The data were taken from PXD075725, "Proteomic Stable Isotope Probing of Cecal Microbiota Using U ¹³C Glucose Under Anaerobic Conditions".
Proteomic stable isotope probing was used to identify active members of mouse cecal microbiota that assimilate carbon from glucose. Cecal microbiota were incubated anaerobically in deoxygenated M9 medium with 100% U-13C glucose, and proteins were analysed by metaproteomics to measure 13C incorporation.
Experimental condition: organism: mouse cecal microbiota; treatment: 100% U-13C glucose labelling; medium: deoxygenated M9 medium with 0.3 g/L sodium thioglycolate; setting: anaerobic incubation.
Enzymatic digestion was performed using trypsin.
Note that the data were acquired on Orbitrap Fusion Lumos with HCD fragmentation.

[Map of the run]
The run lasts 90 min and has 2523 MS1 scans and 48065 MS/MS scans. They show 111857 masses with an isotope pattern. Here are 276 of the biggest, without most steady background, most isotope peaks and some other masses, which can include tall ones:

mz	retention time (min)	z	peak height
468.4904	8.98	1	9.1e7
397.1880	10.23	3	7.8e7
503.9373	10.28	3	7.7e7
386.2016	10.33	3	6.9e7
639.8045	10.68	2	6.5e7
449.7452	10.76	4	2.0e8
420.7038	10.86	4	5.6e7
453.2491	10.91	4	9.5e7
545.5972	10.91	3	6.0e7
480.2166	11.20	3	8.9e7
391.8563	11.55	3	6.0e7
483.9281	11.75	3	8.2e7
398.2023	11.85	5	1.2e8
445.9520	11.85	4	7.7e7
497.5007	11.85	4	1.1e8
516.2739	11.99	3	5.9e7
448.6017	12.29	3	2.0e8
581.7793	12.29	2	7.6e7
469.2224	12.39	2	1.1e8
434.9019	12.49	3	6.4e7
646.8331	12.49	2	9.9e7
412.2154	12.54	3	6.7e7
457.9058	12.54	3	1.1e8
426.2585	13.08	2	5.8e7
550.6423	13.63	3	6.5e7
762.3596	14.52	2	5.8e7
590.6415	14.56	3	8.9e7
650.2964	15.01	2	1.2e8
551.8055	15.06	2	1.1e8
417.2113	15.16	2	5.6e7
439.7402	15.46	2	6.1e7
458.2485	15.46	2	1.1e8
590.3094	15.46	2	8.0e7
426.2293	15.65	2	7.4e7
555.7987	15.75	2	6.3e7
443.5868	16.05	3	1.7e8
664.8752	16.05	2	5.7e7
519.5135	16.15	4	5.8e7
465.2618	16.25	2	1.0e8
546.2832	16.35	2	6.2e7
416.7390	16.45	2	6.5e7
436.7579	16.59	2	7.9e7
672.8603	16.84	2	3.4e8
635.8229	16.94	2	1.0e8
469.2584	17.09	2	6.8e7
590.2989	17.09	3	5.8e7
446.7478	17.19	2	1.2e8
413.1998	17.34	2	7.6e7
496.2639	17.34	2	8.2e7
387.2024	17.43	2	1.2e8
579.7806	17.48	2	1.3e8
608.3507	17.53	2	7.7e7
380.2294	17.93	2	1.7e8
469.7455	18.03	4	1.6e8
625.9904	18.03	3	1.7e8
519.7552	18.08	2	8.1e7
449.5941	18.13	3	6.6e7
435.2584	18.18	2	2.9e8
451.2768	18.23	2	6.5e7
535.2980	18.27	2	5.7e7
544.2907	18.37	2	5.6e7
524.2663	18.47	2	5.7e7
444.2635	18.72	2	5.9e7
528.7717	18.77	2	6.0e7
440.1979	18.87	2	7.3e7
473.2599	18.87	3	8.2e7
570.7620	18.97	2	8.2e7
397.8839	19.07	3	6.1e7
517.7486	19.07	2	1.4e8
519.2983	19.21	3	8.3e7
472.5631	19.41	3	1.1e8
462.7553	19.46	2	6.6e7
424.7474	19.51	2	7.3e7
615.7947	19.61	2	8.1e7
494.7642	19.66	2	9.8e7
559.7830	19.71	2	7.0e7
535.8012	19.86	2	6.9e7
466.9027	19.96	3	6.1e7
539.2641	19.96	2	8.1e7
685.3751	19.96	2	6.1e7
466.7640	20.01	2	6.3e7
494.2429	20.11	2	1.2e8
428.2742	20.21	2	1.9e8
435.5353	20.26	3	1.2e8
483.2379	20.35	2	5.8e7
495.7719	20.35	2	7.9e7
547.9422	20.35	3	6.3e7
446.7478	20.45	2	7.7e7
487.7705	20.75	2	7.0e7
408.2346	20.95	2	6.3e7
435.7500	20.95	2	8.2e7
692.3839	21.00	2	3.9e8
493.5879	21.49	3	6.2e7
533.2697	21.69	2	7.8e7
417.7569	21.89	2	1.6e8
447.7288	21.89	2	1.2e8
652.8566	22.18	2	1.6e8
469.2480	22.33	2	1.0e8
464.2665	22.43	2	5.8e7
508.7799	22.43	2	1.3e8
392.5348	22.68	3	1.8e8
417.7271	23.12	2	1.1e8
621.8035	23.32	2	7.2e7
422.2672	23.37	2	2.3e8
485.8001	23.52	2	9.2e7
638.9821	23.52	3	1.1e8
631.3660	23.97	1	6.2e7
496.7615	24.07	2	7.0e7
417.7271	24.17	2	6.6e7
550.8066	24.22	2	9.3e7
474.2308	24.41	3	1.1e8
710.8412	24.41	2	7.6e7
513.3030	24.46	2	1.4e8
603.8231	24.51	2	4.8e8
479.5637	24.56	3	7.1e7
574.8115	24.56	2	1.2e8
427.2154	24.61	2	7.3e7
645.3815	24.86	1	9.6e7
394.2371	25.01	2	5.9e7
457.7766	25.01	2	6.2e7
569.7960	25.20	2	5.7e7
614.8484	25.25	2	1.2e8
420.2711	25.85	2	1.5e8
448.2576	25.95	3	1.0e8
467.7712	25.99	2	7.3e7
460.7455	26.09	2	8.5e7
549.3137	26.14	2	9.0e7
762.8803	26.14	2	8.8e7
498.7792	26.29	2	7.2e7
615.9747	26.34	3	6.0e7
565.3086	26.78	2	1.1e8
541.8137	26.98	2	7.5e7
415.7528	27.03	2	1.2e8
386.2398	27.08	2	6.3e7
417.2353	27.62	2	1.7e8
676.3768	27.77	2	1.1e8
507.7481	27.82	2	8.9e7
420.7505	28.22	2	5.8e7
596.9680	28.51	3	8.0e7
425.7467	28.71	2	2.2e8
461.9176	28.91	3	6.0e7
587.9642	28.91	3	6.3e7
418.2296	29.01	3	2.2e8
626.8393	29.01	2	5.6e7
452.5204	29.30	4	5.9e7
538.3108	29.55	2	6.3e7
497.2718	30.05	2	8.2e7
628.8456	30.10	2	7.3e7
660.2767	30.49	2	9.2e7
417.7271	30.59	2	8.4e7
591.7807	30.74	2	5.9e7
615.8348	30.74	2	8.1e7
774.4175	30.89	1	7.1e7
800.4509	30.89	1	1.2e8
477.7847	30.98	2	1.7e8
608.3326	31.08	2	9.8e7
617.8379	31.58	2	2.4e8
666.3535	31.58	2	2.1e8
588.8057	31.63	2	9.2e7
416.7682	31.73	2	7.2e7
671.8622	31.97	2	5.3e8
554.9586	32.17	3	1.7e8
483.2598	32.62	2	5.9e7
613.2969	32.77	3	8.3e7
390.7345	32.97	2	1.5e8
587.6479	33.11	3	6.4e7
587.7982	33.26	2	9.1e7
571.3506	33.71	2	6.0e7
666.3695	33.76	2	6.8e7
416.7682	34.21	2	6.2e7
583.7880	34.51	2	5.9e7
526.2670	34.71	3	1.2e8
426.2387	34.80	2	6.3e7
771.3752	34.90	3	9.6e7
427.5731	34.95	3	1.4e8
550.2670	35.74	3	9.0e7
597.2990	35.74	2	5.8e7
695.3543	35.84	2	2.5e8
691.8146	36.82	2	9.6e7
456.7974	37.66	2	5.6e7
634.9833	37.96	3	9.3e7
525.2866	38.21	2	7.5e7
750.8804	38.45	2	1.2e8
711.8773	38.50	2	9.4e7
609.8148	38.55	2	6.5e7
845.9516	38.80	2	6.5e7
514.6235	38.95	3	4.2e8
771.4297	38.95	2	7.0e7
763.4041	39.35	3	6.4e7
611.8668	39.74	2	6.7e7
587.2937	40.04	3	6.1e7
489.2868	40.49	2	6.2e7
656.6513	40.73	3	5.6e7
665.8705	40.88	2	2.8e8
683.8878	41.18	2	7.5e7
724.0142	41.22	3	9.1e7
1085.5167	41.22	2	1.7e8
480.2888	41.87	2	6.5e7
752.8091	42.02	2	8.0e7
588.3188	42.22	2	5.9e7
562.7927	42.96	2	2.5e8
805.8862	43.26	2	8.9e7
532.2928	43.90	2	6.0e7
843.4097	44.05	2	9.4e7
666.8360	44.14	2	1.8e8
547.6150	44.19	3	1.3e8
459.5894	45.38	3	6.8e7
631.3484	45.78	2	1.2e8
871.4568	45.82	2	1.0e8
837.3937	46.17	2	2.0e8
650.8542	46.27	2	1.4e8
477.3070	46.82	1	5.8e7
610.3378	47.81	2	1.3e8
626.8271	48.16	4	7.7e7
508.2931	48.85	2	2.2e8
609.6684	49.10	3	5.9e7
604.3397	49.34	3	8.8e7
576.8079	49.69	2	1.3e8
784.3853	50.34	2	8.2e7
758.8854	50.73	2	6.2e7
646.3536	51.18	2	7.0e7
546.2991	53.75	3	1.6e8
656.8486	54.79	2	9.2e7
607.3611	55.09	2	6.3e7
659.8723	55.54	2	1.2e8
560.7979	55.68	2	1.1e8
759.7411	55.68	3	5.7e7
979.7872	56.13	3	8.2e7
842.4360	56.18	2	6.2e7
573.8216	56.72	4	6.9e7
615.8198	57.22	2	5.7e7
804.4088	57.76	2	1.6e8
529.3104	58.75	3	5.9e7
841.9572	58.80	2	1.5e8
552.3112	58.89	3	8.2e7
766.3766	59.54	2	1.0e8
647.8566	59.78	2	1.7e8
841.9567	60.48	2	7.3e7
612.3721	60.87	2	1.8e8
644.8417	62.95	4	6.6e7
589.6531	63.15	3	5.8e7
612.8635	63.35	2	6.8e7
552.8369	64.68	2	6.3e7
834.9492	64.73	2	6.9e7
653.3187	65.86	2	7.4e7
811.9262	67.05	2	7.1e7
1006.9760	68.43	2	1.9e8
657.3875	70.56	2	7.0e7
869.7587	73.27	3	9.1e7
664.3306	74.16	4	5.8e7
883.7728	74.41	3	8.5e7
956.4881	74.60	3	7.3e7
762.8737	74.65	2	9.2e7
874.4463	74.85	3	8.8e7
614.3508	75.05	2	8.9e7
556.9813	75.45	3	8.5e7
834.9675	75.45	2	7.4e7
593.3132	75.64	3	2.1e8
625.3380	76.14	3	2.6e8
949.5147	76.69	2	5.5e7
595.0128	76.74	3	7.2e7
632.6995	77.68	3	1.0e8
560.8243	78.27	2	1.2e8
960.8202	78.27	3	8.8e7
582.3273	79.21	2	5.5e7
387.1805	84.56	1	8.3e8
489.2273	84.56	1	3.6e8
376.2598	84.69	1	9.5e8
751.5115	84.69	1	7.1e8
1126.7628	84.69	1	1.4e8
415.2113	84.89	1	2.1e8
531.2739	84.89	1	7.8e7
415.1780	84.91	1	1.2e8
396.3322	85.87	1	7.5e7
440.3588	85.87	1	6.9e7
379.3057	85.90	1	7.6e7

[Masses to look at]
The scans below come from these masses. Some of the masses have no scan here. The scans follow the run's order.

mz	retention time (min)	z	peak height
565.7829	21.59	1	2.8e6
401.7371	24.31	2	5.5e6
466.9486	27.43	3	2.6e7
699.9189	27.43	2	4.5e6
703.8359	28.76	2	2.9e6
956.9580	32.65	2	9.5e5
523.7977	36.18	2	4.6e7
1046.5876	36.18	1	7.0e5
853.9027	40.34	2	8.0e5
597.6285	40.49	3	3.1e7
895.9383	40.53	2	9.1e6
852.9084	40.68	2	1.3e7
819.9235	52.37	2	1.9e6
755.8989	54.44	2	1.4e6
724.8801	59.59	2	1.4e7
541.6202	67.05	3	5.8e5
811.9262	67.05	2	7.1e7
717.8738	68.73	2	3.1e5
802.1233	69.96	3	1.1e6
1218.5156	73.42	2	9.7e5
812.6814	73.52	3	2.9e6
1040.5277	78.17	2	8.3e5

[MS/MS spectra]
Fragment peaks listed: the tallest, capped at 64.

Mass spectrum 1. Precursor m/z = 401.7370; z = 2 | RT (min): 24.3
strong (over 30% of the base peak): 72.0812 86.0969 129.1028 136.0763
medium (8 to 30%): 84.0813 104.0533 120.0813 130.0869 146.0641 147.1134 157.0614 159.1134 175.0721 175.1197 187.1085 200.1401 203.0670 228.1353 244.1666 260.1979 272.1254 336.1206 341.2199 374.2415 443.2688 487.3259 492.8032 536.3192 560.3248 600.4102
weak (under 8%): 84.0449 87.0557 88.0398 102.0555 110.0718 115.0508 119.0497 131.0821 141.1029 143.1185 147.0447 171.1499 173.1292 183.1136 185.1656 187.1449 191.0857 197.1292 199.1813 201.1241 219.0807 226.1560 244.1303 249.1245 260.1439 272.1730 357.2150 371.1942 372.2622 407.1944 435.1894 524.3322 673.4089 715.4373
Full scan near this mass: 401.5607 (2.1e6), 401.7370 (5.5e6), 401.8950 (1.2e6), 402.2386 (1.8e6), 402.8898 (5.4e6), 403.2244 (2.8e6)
Identified fragments:
- y1, 147.1134
- y2, 260.1979
- y3, 374.2415
- y4, 487.3259
- y4^2, 244.1666
- y5, 600.4102
- y6, 715.4373
- b2, 203.0670
- y1-H2O, 129.1028
- y1-NH3, 130.0869
- y3-NH3, 357.2150
- a2, 175.0721
- internal-LIN, 341.2199
- imm. K-NH3, 84.0813
- imm. L/I, 86.0969
- imm. N, 87.0557
- imm. D, 88.0398
Best hit: SDLINIK (90%)

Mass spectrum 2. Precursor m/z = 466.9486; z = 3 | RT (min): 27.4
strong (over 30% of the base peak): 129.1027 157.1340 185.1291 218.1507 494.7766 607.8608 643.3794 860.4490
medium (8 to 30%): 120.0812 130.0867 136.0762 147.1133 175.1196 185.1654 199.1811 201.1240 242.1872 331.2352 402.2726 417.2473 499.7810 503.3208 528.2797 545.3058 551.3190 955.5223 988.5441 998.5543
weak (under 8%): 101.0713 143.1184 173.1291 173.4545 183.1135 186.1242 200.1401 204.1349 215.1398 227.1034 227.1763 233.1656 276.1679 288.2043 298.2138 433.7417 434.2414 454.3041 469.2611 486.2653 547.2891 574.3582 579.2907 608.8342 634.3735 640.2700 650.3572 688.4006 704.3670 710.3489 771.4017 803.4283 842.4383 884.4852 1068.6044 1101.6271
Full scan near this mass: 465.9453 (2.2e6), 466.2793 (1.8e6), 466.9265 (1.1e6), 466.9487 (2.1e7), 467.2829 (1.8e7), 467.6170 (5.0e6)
Identified fragments:
- y1, 147.1133
- y2, 218.1507
- y3, 331.2352
- y4, 402.2726
- y5, 503.3208
- y6, 574.3582
- y7, 688.4006
- y8, 803.4283
- y9, 860.4490
- y10, 988.5441
- y10^2, 494.7766
- y11, 1101.6271
- y11^2, 551.3190
- y12^2, 607.8608
- y13^2, 643.3794
- b2, 185.1291
- b3, 298.2138
- b11, 1068.6044
- y1-H2O, 129.1027
- y1-NH3, 130.0867
- y2-H2O, 200.1401
- y2-NH3, 201.1240
- y9-H2O, 842.4383
- y10-NH3^2, 486.2653
- y13-H2O^2, 634.3735
- a2, 157.1340
- internal-KG, 186.1242
- internal-LL-CO, 199.1811
- internal-LL, 227.1763
- internal-LK, 242.1872
Best hit: IALLKGDNATAIAK (99%)

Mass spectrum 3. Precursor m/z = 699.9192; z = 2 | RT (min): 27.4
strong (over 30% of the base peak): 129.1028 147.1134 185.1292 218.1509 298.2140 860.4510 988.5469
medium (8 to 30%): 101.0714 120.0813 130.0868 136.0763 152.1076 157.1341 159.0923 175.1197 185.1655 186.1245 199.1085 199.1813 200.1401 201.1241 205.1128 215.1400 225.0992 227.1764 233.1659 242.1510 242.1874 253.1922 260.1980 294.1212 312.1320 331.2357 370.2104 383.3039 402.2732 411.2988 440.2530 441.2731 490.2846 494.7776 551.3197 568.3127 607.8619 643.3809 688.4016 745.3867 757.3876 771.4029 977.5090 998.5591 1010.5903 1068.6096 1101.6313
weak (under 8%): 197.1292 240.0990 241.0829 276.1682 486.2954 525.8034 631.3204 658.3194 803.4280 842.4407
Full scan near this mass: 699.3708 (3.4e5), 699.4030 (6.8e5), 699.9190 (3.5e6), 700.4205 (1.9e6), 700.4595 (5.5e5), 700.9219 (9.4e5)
The same neutral mass as scan 2, in a different charge state and at about the same time. Recurring here: that scan's y8, y9, y10, y10^2, y11, y11^2, y12^2 and y13^2.
Identified fragments:
- y1, 147.1134
- y2, 218.1509
- y3, 331.2357
- y4, 402.2732
- y7, 688.4016
- y8, 803.4280
- y9, 860.4510
- y10, 988.5469
- y10^2, 494.7776
- y11, 1101.6313
- y11^2, 551.3197
- y12^2, 607.8619
- y13^2, 643.3809
- b2, 185.1292
- b3, 298.2140
- b4, 411.2988
- b11, 1068.6096
- y1-H2O, 129.1028
- y1-NH3, 130.0868
- y2-H2O, 200.1401
- y2-NH3, 201.1241
- y5-NH3, 486.2954
- y9-H2O, 842.4407
- b9-NH3^2, 440.2530
- b10-H2O^2, 490.2846
- b11-H2O^2, 525.8034
- a2, 157.1341
- a4, 383.3039
- internal-KG, 186.1245
- internal-LL-CO, 199.1813
- internal-LL, 227.1764
- internal-LK, 242.1874
Best hit: IALLKGDNATAIAK (99%)

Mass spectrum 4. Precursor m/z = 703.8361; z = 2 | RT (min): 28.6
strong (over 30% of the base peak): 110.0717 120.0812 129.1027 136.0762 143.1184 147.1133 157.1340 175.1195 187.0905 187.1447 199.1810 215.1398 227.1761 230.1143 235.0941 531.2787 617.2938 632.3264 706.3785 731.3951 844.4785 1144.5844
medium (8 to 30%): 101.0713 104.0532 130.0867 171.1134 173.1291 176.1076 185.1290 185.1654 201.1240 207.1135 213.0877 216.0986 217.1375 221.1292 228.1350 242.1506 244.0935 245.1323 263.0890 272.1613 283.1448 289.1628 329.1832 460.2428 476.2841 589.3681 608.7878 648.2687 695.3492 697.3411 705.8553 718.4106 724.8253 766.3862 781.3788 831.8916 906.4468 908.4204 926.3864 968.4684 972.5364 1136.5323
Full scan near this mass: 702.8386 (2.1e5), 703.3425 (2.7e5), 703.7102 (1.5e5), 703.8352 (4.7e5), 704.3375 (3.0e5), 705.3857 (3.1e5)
Identified fragments:
- y1, 147.1133
- y5, 531.2787
- y6, 632.3264
- y7, 731.3951
- y8, 844.4785
- y10, 972.5364
- y12, 1144.5844
- b2, 263.0890
- y1-H2O, 129.1027
- y1-NH3, 130.0867
- y2-NH3, 201.1240
- y3-H2O, 329.1832
- a2, 235.0941
- internal-GAI, 242.1506
- internal-DGA, 244.0935
- imm. M, 104.0532
Best hit: MMGDGAIVTPSEAK (99%)

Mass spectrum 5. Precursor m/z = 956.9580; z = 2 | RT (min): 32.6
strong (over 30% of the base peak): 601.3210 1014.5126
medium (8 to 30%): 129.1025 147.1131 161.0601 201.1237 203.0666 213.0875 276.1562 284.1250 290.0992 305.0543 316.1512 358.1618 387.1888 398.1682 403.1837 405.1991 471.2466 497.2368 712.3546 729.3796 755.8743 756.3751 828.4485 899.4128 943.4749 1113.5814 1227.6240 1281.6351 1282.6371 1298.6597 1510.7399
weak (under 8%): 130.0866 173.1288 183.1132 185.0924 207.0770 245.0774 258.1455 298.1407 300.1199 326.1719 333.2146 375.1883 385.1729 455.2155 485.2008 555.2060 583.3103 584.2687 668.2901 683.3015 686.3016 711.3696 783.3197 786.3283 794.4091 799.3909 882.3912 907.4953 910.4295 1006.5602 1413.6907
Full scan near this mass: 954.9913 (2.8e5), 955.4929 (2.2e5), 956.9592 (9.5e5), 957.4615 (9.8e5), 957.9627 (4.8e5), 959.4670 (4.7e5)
Identified fragments:
- y1, 147.1131
- y2, 276.1562
- y3, 405.1991
- y5, 601.3210
- y6, 729.3796
- y7, 828.4485
- y8, 943.4749
- y9, 1014.5126
- y10, 1113.5814
- y11, 1227.6240
- y12, 1298.6597
- y13, 1413.6907
- y14, 1510.7399
- y14^2, 755.8743
- y15^2, 799.3909
- b2, 201.1237
- b3, 316.1512
- b4, 403.1837
- b7, 686.3016
- b9, 899.4128
- y1-H2O, 129.1025
- y1-NH3, 130.0866
- y2-H2O, 258.1455
- y3-H2O, 387.1888
- y5-H2O, 583.3103
- y6-H2O, 711.3696
- y6-NH3, 712.3546
- y12-NH3, 1281.6351
- b2-H2O, 183.1132
- b3-H2O, 298.1407
- b4-H2O, 385.1729
- b7-H2O, 668.2901
- b8-NH3, 783.3197
- b9-NH3, 882.3912
- a2, 173.1288
- a4, 375.1883
- internal-SP, 185.0924
- internal-SD, 203.0666
- internal-PD, 213.0875
- internal-PDA, 284.1250
- internal-SDS, 290.0992
- internal-DSP, 300.1199
- internal-PVE, 326.1719
- internal-VEE, 358.1618
- internal-PDAN, 398.1682
- internal-PVEE, 455.2155
- internal-PDANV, 497.2368
- y14^2 iso1, 756.3751
- y12-NH3 iso1, 1282.6371
Best hit: LSDSPDANVADVQPVEEK (99%)

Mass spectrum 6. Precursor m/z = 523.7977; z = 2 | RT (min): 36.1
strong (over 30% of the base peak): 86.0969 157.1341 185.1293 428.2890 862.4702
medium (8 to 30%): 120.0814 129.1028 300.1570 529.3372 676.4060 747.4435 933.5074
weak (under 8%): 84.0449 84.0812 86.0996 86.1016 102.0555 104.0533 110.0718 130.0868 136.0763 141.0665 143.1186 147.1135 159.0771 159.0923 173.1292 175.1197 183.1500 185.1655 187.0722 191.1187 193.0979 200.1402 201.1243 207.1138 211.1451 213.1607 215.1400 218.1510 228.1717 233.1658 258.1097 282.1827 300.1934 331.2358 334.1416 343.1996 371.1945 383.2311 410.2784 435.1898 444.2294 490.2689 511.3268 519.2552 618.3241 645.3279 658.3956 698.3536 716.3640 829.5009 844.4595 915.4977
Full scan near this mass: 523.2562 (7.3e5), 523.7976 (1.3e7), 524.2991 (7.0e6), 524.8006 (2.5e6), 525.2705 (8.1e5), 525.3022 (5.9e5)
Identified fragments:
- y1, 147.1135
- y2, 218.1510
- y3, 331.2358
- y4, 428.2890
- y5, 529.3372
- y6, 676.4060
- y7, 747.4435
- y8, 862.4702
- y9, 933.5074
- b2, 185.1293
- b3, 300.1570
- b4, 371.1945
- b7, 716.3640
- y1-H2O, 129.1028
- y1-NH3, 130.0868
- y2-H2O, 200.1402
- y2-NH3, 201.1243
- y4-H2O, 410.2784
- y5-H2O, 511.3268
- y6-H2O, 658.3956
- y8-H2O, 844.4595
- y9-H2O, 915.4977
- b7-H2O, 698.3536
- a2, 157.1341
- a4, 343.1996
- internal-AD-CO, 159.0771
- internal-PL-CO, 183.1500
- internal-AD, 187.0722
- internal-PL, 211.1451
- internal-ADA, 258.1097
- internal-PLA, 282.1827
- internal-DAF, 334.1416
- internal-TPLA, 383.2311
- internal-DAFT, 435.1898
- imm. K-NH3, 84.0812
- imm. L/I, 86.0969
- imm. F, 120.0814
Best hit: LADAFTPLAK (99%)

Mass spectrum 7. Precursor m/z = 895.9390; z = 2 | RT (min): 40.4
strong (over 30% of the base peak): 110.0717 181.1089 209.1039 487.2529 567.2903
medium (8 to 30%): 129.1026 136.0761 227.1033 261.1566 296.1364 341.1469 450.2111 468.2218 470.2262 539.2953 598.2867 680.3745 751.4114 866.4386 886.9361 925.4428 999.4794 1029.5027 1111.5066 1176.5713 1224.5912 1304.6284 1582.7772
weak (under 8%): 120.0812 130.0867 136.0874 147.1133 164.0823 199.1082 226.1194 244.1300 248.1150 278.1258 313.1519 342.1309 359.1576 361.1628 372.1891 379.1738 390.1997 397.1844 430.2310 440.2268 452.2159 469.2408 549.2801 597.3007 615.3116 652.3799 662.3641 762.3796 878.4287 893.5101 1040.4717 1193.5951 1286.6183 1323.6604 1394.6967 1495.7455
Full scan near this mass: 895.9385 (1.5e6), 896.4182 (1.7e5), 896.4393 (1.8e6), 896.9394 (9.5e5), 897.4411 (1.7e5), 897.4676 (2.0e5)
Identified fragments:
- y1, 147.1133
- y2, 261.1566
- y3, 390.1997
- y4, 487.2529
- y5, 615.3116
- y6, 762.3796
- y7, 925.4428
- y8, 1040.4717
- y9, 1111.5066
- y10, 1224.5912
- y11, 1323.6604
- y12, 1394.6967
- y13, 1495.7455
- y14, 1582.7772
- b2, 209.1039
- b3, 296.1364
- b4, 397.1844
- b5, 468.2218
- b6, 567.2903
- b7, 680.3745
- b8, 751.4114
- b9, 866.4386
- b10, 1029.5027
- b11, 1176.5713
- b12, 1304.6284
- y1-H2O, 129.1026
- y1-NH3, 130.0867
- y2-NH3, 244.1300
- y3-H2O, 372.1891
- y4-H2O, 469.2408
- y4-NH3, 470.2262
- y5-H2O, 597.3007
- y5-NH3, 598.2867
- b3-H2O, 278.1258
- b4-H2O, 379.1738
- b5-H2O, 450.2111
- b6-H2O, 549.2801
- b7-H2O, 662.3641
- b12-H2O, 1286.6183
- a2, 181.1089
- a5, 440.2268
- a6, 539.2953
- a7, 652.3799
- prec-H2O^2, 886.9361
- internal-PE-CO, 199.1082
- internal-QP, 226.1194
- internal-PE, 227.1033
- internal-PEN, 341.1469
- imm. H, 110.0717
- imm. F, 120.0812
- imm. Y, 136.0761
Best hit: HASTAVIADYFQPENK (99%)

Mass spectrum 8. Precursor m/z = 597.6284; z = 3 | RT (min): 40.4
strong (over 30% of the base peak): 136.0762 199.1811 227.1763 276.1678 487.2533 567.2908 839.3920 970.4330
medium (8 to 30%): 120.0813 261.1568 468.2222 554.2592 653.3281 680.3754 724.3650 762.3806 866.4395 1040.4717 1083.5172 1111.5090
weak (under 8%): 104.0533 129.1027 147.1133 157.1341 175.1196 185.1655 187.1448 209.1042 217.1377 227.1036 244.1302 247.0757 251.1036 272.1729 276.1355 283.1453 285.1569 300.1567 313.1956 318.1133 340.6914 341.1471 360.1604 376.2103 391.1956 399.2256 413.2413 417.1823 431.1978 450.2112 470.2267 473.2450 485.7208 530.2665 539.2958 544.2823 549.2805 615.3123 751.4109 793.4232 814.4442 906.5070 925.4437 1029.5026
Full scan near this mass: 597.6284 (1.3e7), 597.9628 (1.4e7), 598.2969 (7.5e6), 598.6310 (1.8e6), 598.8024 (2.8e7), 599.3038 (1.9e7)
Same neutral mass as scan 7, at another charge and at about the same time. The peaks in common include that scan's y1, y2, y4, y5, y6, y7, y8 and y9.
Identified fragments:
- y1, 147.1133
- y2, 261.1568
- y4, 487.2533
- y4^2, 244.1302
- y5, 615.3123
- y6, 762.3806
- y7, 925.4437
- y8, 1040.4717
- y9, 1111.5090
- b2, 209.1042
- b5, 468.2222
- b6, 567.2908
- b7, 680.3754
- b7^2, 340.6914
- b8, 751.4109
- b8^2, 376.2103
- b9, 866.4395
- b10, 1029.5026
- y1-H2O, 129.1027
- y4-NH3, 470.2267
- y11-H2O^2, 653.3281
- b5-H2O, 450.2112
- b6-H2O, 549.2805
- a6, 539.2958
- internal-IAD, 300.1567
- internal-PEN, 341.1471
- internal-VIAD, 399.2256
- imm. F, 120.0813
- imm. Y, 136.0762
Best hit: HASTAVIADYFQPENK (99%)

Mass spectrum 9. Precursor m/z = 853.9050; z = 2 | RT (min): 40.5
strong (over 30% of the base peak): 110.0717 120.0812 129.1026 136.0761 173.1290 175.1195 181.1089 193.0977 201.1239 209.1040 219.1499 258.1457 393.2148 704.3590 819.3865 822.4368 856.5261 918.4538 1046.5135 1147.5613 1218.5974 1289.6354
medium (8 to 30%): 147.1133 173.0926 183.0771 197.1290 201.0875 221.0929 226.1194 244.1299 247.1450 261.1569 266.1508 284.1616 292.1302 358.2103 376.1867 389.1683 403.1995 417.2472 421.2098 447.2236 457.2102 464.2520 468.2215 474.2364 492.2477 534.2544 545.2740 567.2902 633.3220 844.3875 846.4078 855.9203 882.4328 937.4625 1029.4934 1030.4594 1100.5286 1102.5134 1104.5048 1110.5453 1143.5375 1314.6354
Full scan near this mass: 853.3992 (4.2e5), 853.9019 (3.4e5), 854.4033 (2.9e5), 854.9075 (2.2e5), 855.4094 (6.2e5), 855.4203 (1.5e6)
Identified fragments:
- y1, 147.1133
- y2, 261.1569
- y3, 358.2103
- b4, 389.1683
- y1-H2O, 129.1026
- y2-NH3, 244.1299
Best hit: STEAVLTELC(+57.02)ENPNK selected as M+2 (50%) / STEAVLTELC(+57.02)EN(+0.98)PNK selected as M+1 (10%) / something else (40%)
A deamidated peptide is hard to tell from a heavier isotope of the unmodified one.

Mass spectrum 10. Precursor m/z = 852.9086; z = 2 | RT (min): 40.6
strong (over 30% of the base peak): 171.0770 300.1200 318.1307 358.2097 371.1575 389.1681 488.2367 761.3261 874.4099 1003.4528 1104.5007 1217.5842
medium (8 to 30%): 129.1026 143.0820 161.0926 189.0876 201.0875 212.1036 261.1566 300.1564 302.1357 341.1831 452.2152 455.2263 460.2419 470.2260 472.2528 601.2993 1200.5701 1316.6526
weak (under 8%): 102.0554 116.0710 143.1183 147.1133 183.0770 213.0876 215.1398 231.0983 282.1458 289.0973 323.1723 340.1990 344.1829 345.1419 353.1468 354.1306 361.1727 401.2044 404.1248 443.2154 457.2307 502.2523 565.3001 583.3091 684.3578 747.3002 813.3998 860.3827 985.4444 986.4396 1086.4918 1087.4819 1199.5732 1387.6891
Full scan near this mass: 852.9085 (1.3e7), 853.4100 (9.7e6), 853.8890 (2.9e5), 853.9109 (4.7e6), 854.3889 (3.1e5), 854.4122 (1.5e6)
Identified fragments:
- y1, 147.1133
- y2, 261.1566
- y3, 358.2097
- y4, 472.2528
- y5, 601.2993
- y6, 761.3261
- y7, 874.4099
- y8, 1003.4528
- y9, 1104.5007
- y10, 1217.5842
- y11, 1316.6526
- y12, 1387.6891
- b2, 189.0876
- b3, 318.1307
- b4, 389.1681
- b5, 488.2367
- y1-H2O, 129.1026
- y3-H2O, 340.1990
- y3-NH3, 341.1831
- y4-NH3, 455.2263
- y8-H2O, 985.4444
- y9-H2O, 1086.4918
- y9-NH3, 1087.4819
- y10-H2O, 1199.5732
- y10-NH3, 1200.5701
- b2-H2O, 171.0770
- b3-H2O, 300.1200
- b4-H2O, 371.1575
- b5-H2O, 470.2260
- b6-H2O, 583.3091
- b7-H2O, 684.3578
- b8-H2O, 813.3998
- a2, 161.0926
- a4, 361.1727
- a5, 460.2419
- internal-EA-H2O, 183.0770
- internal-EA, 201.0875
- internal-NP, 212.1036
- internal-TE-H2O, 213.0876
- internal-LT, 215.1398
- internal-TE, 231.0983
- internal-EAV-H2O, 282.1458
- internal-EAV, 300.1564
- internal-TEA, 302.1357
- internal-LTE, 344.1829
- internal-TEAV, 401.2044
- internal-C(+57.02)EN, 404.1248
- imm. E, 102.0554
- y8-H2O iso1, 986.4396
Best hit: STEAVLTELC(+57.02)ENPNK (99%)

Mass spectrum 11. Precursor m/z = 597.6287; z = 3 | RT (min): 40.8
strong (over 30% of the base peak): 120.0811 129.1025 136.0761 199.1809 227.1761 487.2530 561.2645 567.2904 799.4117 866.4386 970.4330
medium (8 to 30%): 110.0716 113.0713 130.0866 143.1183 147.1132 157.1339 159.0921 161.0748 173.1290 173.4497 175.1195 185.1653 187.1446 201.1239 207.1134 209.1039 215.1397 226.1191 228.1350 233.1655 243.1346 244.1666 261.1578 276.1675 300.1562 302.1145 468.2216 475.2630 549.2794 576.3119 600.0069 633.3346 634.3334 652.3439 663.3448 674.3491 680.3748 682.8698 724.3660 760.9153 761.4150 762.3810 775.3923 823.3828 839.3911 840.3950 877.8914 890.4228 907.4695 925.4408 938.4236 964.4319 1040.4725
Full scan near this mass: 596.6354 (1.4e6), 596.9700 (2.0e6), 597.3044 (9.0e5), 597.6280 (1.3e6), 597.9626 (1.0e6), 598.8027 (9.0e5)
The same neutral mass as scan 7, in a different charge state and at about the same time. Shared peaks include that scan's b7, b9, y1, y2, y4, y6, y7 and y8.
Identified fragments:
- y1, 147.1132
- y2, 261.1578
- y4, 487.2530
- y6, 762.3810
- y7, 925.4408
- y8, 1040.4725
- b2, 209.1039
- b5, 468.2216
- b6, 567.2904
- b7, 680.3748
- b9, 866.4386
- y1-H2O, 129.1025
- y1-NH3, 130.0866
- b6-H2O, 549.2794
- internal-IAD, 300.1562
- imm. H, 110.0716
- imm. F, 120.0811
- imm. Y, 136.0761
Best hit: HASTAVIADYFQPENK (99%)
Likely also present: SNHVTLFVDTINNDKA/3 at m/z 596.64, with y5 561.2645, b6 652.3439, y6 674.3491, y7 775.3923, b7 799.4117, y8 890.4228

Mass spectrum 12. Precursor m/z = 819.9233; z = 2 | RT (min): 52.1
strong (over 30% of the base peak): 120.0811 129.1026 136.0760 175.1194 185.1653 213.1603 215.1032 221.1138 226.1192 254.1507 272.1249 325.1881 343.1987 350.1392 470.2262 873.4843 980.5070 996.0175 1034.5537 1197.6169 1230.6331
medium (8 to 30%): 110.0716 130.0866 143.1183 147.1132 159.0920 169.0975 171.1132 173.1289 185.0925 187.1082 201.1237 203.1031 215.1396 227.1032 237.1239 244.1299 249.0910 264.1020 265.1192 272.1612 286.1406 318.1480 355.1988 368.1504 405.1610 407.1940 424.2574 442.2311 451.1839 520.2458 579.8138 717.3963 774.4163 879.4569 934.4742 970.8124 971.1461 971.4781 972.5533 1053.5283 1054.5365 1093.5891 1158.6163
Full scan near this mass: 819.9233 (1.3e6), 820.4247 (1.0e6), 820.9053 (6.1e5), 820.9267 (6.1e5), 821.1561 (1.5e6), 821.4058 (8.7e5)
Identified fragments:
- y2, 221.1138
- y3, 368.1504
- y11, 1197.6169
- b2, 213.1603
- b4, 442.2311
- b6, 717.3963
- b7, 774.4163
- b8, 873.4843
- b9, 972.5533
- b11, 1158.6163
- b11^2, 579.8138
- y2-H2O, 203.1031
- y3-H2O, 350.1392
- y5-H2O, 520.2458
- a2, 185.1653
- internal-VEG, 286.1406
- internal-GLM(+15.99), 318.1480
- imm. F, 120.0811
Best hit: VLNDKFGVVEGLM(+15.99)TT (99%)

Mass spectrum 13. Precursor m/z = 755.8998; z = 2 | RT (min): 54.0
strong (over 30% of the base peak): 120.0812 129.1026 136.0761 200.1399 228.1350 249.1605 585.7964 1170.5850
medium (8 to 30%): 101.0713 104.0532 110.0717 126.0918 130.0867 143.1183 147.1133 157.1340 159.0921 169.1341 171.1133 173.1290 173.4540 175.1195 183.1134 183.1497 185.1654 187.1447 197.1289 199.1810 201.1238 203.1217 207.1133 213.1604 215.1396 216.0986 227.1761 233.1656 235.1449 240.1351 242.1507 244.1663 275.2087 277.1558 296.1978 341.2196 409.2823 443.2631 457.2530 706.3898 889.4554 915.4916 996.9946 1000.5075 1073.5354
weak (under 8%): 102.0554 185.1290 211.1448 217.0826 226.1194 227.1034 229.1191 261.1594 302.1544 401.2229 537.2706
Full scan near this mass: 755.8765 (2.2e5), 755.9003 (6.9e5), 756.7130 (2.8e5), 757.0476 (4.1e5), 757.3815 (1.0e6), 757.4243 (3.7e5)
Identified fragments:
- y1, 147.1133
- y10, 1073.5354
- y10^2, 537.2706
- y11, 1170.5850
- y11^2, 585.7964
- b2, 228.1350
- b3, 341.2196
- y1-H2O, 129.1026
- y1-NH3, 130.0867
- a2, 200.1399
- internal-PAA, 240.1351
- imm. Q, 101.0713
- imm. E, 102.0554
- imm. M, 104.0532
Best hit: NIIPPAAIQDAMEK (65%) / something else (35%)

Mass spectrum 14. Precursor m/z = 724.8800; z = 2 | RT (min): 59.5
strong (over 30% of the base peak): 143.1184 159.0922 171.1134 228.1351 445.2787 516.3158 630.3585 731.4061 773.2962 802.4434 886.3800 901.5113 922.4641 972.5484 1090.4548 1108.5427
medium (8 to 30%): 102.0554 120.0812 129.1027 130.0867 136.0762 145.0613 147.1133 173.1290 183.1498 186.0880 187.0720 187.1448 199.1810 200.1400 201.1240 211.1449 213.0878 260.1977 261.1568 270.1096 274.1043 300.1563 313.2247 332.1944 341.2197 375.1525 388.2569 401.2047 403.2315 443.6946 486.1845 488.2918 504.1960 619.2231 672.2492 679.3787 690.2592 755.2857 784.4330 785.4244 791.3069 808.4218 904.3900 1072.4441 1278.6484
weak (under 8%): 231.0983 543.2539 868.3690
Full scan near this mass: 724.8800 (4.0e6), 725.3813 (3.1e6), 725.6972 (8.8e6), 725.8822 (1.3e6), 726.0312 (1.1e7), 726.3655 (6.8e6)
Identified fragments:
- y1, 147.1133
- y3, 261.1568
- y4, 332.1944
- y5, 403.2315
- y6, 516.3158
- y7, 679.3787
- y8, 808.4218
- y9, 922.4641
- y10, 1108.5427
- y12, 1278.6484
- b2, 171.1134
- b3, 228.1351
- b4, 341.2197
- y1-H2O, 129.1027
- y1-NH3, 130.0867
- a2, 143.1184
- a3, 200.1400
- a4, 313.2247
- internal-AGG, 186.0880
- internal-LWNE, 543.2539
- imm. E, 102.0554
- imm. Y, 136.0762
- imm. W, 159.0922
Best hit: AVGLWNEYLAAGGK (99%)
Likely also present: SGETEDATIADIAVATNAGQIK/3 at m/z 725.70, with b2 145.0613, y2 260.1977, b3 274.1043, b4 375.1525, y3 388.2569, y4 445.2787, b5 504.1960, b6 619.2231, y6 630.3585, b7 690.2592, y7 731.4061, b8 791.3069, y8 802.4434, y9 901.5113, b9 904.3900, y10 972.5484, b11 1090.4548

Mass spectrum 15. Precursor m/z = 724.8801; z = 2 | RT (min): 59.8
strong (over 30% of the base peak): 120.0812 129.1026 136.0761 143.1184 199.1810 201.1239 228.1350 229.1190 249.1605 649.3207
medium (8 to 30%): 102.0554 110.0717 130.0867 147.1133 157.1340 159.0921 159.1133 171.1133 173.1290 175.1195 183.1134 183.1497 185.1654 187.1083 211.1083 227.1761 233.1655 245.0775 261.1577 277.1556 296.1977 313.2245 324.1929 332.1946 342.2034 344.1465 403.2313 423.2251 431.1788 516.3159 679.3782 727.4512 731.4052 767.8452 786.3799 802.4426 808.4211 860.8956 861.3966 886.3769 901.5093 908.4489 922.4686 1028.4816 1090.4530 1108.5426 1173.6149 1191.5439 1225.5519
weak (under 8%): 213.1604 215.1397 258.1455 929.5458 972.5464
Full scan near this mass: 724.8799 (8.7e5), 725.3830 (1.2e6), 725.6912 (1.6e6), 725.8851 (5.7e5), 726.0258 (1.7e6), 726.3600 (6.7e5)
Same precursor as scan 14 and at about the same time. The peaks in common include that scan's y3, y4, y5, y6, y7, y8, y9 and y10.
Identified fragments:
- y1, 147.1133
- y3, 261.1577
- y4, 332.1946
- y5, 403.2313
- y6, 516.3159
- y7, 679.3782
- y8, 808.4211
- y9, 922.4686
- y10, 1108.5426
- b2, 171.1133
- b3, 228.1350
- y1-H2O, 129.1026
- y1-NH3, 130.0867
- y2-NH3, 187.1083
- a2, 143.1184
- imm. E, 102.0554
- imm. Y, 136.0761
- imm. W, 159.0921
Best hit: AVGLWNEYLAAGGK (99%)
Likely also present: SGETEDATIADIAVATNAGQIK/3 at m/z 725.70, with y7 731.4052, y8 802.4426, y9 901.5093, y10 972.5464, b11 1090.4530

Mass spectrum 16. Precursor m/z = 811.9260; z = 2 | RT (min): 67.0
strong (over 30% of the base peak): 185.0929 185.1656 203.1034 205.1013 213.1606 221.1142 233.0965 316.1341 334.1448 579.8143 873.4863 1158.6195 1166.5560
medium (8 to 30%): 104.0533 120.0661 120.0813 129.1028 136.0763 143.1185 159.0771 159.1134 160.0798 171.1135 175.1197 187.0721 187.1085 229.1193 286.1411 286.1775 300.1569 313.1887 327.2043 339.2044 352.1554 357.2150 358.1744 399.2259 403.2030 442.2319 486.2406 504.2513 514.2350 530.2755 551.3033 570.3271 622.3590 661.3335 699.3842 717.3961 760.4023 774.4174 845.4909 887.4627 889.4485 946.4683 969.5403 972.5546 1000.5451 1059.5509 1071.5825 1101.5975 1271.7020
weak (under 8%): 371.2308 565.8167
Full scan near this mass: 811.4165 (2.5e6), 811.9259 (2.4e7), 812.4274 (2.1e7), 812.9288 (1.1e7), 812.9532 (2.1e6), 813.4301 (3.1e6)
Compared with scan 12, the neutral mass is about 15.99 Da lighter. Recurring here: scan 12's b4, b6, b7, b8, b9, b11, b11^2 and y2. Moved by the same mass: that scan's y3 to 352.1554.
Identified fragments:
- y1, 120.0661
- y2, 221.1142
- y3, 352.1554
- b2, 213.1606
- b3, 327.2043
- b4, 442.2319
- b5, 570.3271
- b6, 717.3961
- b7, 774.4174
- b8, 873.4863
- b9, 972.5546
- b10, 1101.5975
- b10^2, 551.3033
- b11, 1158.6195
- b11^2, 579.8143
- b12, 1271.7020
- y2-H2O, 203.1034
- y3-H2O, 334.1448
- y5-H2O, 504.2513
- b6-H2O, 699.3842
- a2, 185.1656
- a8, 845.4909
- internal-GL-CO, 143.1185
- internal-EG-CO, 159.0771
- internal-GL, 171.1135
- internal-EG, 187.0721
- internal-MT-CO, 205.1013
- internal-VE, 229.1193
- internal-MT, 233.0965
- internal-VEG, 286.1411
- internal-EGL, 300.1569
- internal-NDK, 358.1744
- internal-VEGL, 399.2259
- internal-GLMT, 403.2030
- imm. M, 104.0533
- imm. F, 120.0813
Best hit: VLNDKFGVVEGLMTT (99%)

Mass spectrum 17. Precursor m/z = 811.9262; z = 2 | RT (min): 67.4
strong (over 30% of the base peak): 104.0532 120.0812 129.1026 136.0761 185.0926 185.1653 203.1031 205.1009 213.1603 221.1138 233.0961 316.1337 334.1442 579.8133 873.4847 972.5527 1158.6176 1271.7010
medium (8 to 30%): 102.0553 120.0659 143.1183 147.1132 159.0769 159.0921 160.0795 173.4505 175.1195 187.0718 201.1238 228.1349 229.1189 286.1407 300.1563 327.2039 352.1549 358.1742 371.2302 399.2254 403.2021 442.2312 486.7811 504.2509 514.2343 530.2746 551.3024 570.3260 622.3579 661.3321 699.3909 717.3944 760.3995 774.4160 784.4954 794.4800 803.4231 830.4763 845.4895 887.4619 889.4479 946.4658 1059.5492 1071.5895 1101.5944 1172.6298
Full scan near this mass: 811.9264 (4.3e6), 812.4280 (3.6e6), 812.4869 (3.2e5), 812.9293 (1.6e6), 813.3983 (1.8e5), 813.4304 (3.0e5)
The same precursor as scan 16 and at about the same time. The peaks in common include that scan's b10, b10^2, b11, b11^2, b12, y1, y2 and y3.
Identified fragments:
- y1, 120.0659
- y2, 221.1138
- y3, 352.1549
- b2, 213.1603
- b3, 327.2039
- b4, 442.2312
- b5, 570.3260
- b6, 717.3944
- b7, 774.4160
- b8, 873.4847
- b9, 972.5527
- b9^2, 486.7811
- b10, 1101.5944
- b10^2, 551.3024
- b11, 1158.6176
- b11^2, 579.8133
- b12, 1271.7010
- y1-H2O, 102.0553
- y2-H2O, 203.1031
- y3-H2O, 334.1442
- y5-H2O, 504.2509
- b6-H2O, 699.3909
- a2, 185.1653
- a8, 845.4895
- prec-NH3^2, 803.4231
- internal-EG-CO, 159.0769
- internal-EG, 187.0718
- internal-VE-CO, 201.1238
- internal-MT-CO, 205.1009
- internal-LN, 228.1349
- internal-VE, 229.1189
- internal-MT, 233.0961
- internal-VEG, 286.1407
- internal-EGL, 300.1563
- internal-NDK, 358.1742
- internal-VEGL, 399.2254
- internal-GLMT, 403.2021
- imm. M, 104.0532
- imm. F, 120.0812
Best hit: VLNDKFGVVEGLMTT (99%)

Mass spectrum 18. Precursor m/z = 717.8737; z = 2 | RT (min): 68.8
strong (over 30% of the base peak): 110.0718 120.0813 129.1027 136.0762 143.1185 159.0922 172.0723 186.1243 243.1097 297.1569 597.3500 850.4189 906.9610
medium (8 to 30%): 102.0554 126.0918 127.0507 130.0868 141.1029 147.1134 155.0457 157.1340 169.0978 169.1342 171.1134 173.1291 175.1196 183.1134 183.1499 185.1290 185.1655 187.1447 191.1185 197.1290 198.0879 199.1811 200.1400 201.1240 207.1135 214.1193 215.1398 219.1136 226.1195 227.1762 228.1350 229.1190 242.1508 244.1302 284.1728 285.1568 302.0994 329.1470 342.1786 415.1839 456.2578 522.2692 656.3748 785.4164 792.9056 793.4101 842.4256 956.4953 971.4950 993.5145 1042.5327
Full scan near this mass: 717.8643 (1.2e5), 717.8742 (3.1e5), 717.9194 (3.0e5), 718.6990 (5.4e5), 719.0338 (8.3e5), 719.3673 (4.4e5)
Identified fragments:
- y1, 147.1134
- y4, 522.2692
- y8, 993.5145
- b2, 214.1193
- b3, 329.1470
- y1-H2O, 129.1027
- y1-NH3, 130.0868
- y2-NH3, 244.1302
- a2, 186.1243
- imm. F, 120.0813
Best hit: NVDINMILFNNK (90%)

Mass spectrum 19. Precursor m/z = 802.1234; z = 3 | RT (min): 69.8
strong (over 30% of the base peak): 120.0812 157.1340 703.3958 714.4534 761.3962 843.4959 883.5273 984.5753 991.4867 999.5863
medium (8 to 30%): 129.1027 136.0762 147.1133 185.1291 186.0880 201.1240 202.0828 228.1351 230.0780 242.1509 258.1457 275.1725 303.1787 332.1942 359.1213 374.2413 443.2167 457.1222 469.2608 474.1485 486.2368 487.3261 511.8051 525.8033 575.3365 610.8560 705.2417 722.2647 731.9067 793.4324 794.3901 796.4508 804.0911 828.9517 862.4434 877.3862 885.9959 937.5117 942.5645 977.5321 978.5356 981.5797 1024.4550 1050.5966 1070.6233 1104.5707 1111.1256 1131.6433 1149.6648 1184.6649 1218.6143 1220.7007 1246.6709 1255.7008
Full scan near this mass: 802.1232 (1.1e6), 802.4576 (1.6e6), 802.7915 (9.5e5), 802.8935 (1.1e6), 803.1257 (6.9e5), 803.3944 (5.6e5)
Identified fragments:
- y1, 147.1133
- y2, 275.1725
- y3, 374.2413
- y4, 487.3261
- y7, 714.4534
- y8, 843.4959
- y9, 942.5645
- y10, 999.5863
- y11, 1070.6233
- y12, 1184.6649
- y13, 1255.7008
- y19^2, 981.5797
- b2, 185.1291
- b4, 443.2167
- b8, 937.5117
- b8^2, 469.2608
- b9, 1050.5966
- b9^2, 525.8033
- b10, 1149.6648
- b10^2, 575.3365
- b11, 1220.7007
- b11^2, 610.8560
- b13^2, 703.3958
- b14^2, 731.9067
- y1-H2O, 129.1027
- y2-NH3, 258.1457
- a2, 157.1340
- prec-NH3^3, 796.4508
- internal-AN, 186.0880
- internal-VQ, 228.1351
- internal-QI, 242.1509
Best hit: AIEEPLRQIVANAGVEGAVIVQK (99%)
Likely also present: DNEDFTPIDLINAK/2 at m/z 802.89, with b2 230.0780, y3 332.1942, b3 359.1213, b4 474.1485, b6 722.2647, y8 883.5273, y9 984.5753, y10 1131.6433, y11 1246.6709

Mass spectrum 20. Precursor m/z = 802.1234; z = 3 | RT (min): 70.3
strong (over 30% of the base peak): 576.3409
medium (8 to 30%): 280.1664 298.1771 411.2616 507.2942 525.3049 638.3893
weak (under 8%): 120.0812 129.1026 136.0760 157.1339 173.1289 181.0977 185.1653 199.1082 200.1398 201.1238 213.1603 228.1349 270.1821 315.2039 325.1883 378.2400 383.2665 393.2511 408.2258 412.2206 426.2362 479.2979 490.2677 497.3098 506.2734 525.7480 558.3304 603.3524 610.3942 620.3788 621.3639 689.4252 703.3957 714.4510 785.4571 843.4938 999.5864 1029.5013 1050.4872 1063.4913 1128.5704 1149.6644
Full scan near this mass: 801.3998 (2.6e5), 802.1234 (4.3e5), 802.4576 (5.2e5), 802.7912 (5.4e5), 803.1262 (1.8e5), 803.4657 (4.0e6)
The same precursor as scan 19 and at about the same time. Shared peaks include scan 19's b10, b13^2, y7, y8 and y10.
Identified fragments:
- y7, 714.4510
- y8, 843.4938
- y10, 999.5864
- b10, 1149.6644
- b13^2, 703.3957
- y1-H2O, 129.1026
- a2, 157.1339
Best hit: AIEEPLRQIVANAGVEGAVIVQK (60%) / something else (40%)

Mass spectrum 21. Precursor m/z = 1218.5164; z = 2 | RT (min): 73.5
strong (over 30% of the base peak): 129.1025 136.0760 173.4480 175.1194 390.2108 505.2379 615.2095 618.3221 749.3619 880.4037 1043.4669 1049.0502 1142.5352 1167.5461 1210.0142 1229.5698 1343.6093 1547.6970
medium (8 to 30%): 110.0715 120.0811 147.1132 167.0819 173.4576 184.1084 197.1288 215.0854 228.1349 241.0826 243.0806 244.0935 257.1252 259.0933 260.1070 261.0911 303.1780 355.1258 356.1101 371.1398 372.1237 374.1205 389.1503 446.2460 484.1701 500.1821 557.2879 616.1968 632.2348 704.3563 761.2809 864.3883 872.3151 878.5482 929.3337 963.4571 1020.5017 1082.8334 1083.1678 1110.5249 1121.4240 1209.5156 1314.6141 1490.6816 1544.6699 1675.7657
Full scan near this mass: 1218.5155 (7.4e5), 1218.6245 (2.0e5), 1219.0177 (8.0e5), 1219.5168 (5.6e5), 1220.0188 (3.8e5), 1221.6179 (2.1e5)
Identified fragments:
- y1, 175.1194
- y3, 303.1780
- y4, 390.2108
- y5, 505.2379
- y6, 618.3221
- y7, 749.3619
- y8, 880.4037
- y9, 1043.4669
- y10, 1142.5352
- y11, 1229.5698
- y12, 1343.6093
- y13, 1490.6816
- y14, 1547.6970
- y15, 1675.7657
- b2, 260.1070
- b3, 389.1503
- b6, 761.2809
- b2-NH3, 243.0806
- b3-H2O, 371.1398
- b3-NH3, 372.1237
- b4-H2O, 500.1821
- b5-H2O, 615.2095
- b5-NH3, 616.1968
- b7-NH3, 872.3151
- b8-NH3, 929.3337
- prec-H2O^2, 1209.5156
- prec-NH3^2, 1210.0142
- internal-EE-H2O, 241.0826
- internal-DQ, 244.0935
- internal-QQ, 257.1252
- internal-EE, 259.0933
- internal-ME, 261.0911
- internal-EED-H2O, 356.1101
- internal-EED, 374.1205
- imm. F, 120.0811
- imm. Y, 136.0760
Best hit: QMEEDQQGFNSVYMMLDSGAR (99%)

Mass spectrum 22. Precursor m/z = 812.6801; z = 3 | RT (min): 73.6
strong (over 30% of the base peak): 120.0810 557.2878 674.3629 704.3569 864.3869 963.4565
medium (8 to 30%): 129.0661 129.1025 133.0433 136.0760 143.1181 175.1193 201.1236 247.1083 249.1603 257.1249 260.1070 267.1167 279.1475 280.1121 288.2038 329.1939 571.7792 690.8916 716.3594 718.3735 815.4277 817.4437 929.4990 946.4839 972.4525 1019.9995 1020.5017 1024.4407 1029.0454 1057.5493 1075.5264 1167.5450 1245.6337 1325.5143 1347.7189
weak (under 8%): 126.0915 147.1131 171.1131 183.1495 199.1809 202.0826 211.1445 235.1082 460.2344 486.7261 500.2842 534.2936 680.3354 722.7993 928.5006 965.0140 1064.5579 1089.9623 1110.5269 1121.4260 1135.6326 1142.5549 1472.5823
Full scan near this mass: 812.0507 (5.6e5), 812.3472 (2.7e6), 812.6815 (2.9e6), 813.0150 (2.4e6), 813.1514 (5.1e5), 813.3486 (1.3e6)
Same neutral mass as scan 21, in a different charge state and at about the same time. Shared peaks include scan 21's b2, y1 and y10.
Identified fragments:
- y1, 175.1193
- y10, 1142.5549
- y10^2, 571.7792
- y18^2, 1024.4407
- b2, 260.1070
- imm. F, 120.0810
- imm. Y, 136.0760
Best hit: QMEEDQQGFNSVYMMLDSGAR (60%) / something else (40%)

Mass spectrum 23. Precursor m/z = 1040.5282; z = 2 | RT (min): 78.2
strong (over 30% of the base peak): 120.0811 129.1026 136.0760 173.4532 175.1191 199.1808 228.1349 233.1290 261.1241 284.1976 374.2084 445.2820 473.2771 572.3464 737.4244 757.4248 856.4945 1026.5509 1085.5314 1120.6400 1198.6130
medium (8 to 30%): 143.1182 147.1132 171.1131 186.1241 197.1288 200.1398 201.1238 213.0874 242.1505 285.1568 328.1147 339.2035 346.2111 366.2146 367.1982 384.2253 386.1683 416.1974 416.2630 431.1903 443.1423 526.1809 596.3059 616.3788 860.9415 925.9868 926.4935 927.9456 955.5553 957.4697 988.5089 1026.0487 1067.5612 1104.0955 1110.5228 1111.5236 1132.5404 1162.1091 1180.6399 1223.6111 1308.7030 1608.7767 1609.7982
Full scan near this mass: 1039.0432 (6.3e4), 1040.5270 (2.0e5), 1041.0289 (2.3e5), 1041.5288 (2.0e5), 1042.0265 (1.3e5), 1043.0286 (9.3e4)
Identified fragments:
- y1, 175.1191
- y10, 1110.5228
- y11, 1223.6111
- b4, 416.1974
- a2, 186.1241
- imm. Y, 136.0760
- y10 iso1, 1111.5236
Best hit: NVMAIASGILSGLGYQDNTR (60%) / TVGEQLSNQFAVGLARM(+15.99)SR (10%) / something else (30%)
Another sequence also explains some of the peaks.

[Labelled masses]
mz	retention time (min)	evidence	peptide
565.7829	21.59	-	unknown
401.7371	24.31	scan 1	SDLINIK
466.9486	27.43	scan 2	IALLKGDNATAIAK
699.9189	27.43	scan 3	IALLKGDNATAIAK
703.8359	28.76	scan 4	MMGDGAIVTPSEAK
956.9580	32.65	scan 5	LSDSPDANVADVQPVEEK
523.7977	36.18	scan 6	LADAFTPLAK
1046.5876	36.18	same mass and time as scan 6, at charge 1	LADAFTPLAK
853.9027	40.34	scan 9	STEAVLTELC(+57.02)ENPNK selected as M+2 (only a guess)
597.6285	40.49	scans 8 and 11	HASTAVIADYFQPENK
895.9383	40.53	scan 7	HASTAVIADYFQPENK
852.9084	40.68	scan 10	STEAVLTELC(+57.02)ENPNK
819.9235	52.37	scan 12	VLNDKFGVVEGLM(+15.99)TT
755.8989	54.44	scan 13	NIIPPAAIQDAMEK (uncertain)
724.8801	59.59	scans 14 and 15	AVGLWNEYLAAGGK
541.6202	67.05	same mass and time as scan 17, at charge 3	VLNDKFGVVEGLMTT
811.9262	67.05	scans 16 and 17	VLNDKFGVVEGLMTT
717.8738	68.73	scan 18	NVDINMILFNNK
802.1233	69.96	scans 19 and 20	AIEEPLRQIVANAGVEGAVIVQK
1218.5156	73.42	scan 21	QMEEDQQGFNSVYMMLDSGAR
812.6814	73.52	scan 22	QMEEDQQGFNSVYMMLDSGAR (uncertain)
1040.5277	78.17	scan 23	NVMAIASGILSGLGYQDNTR (uncertain)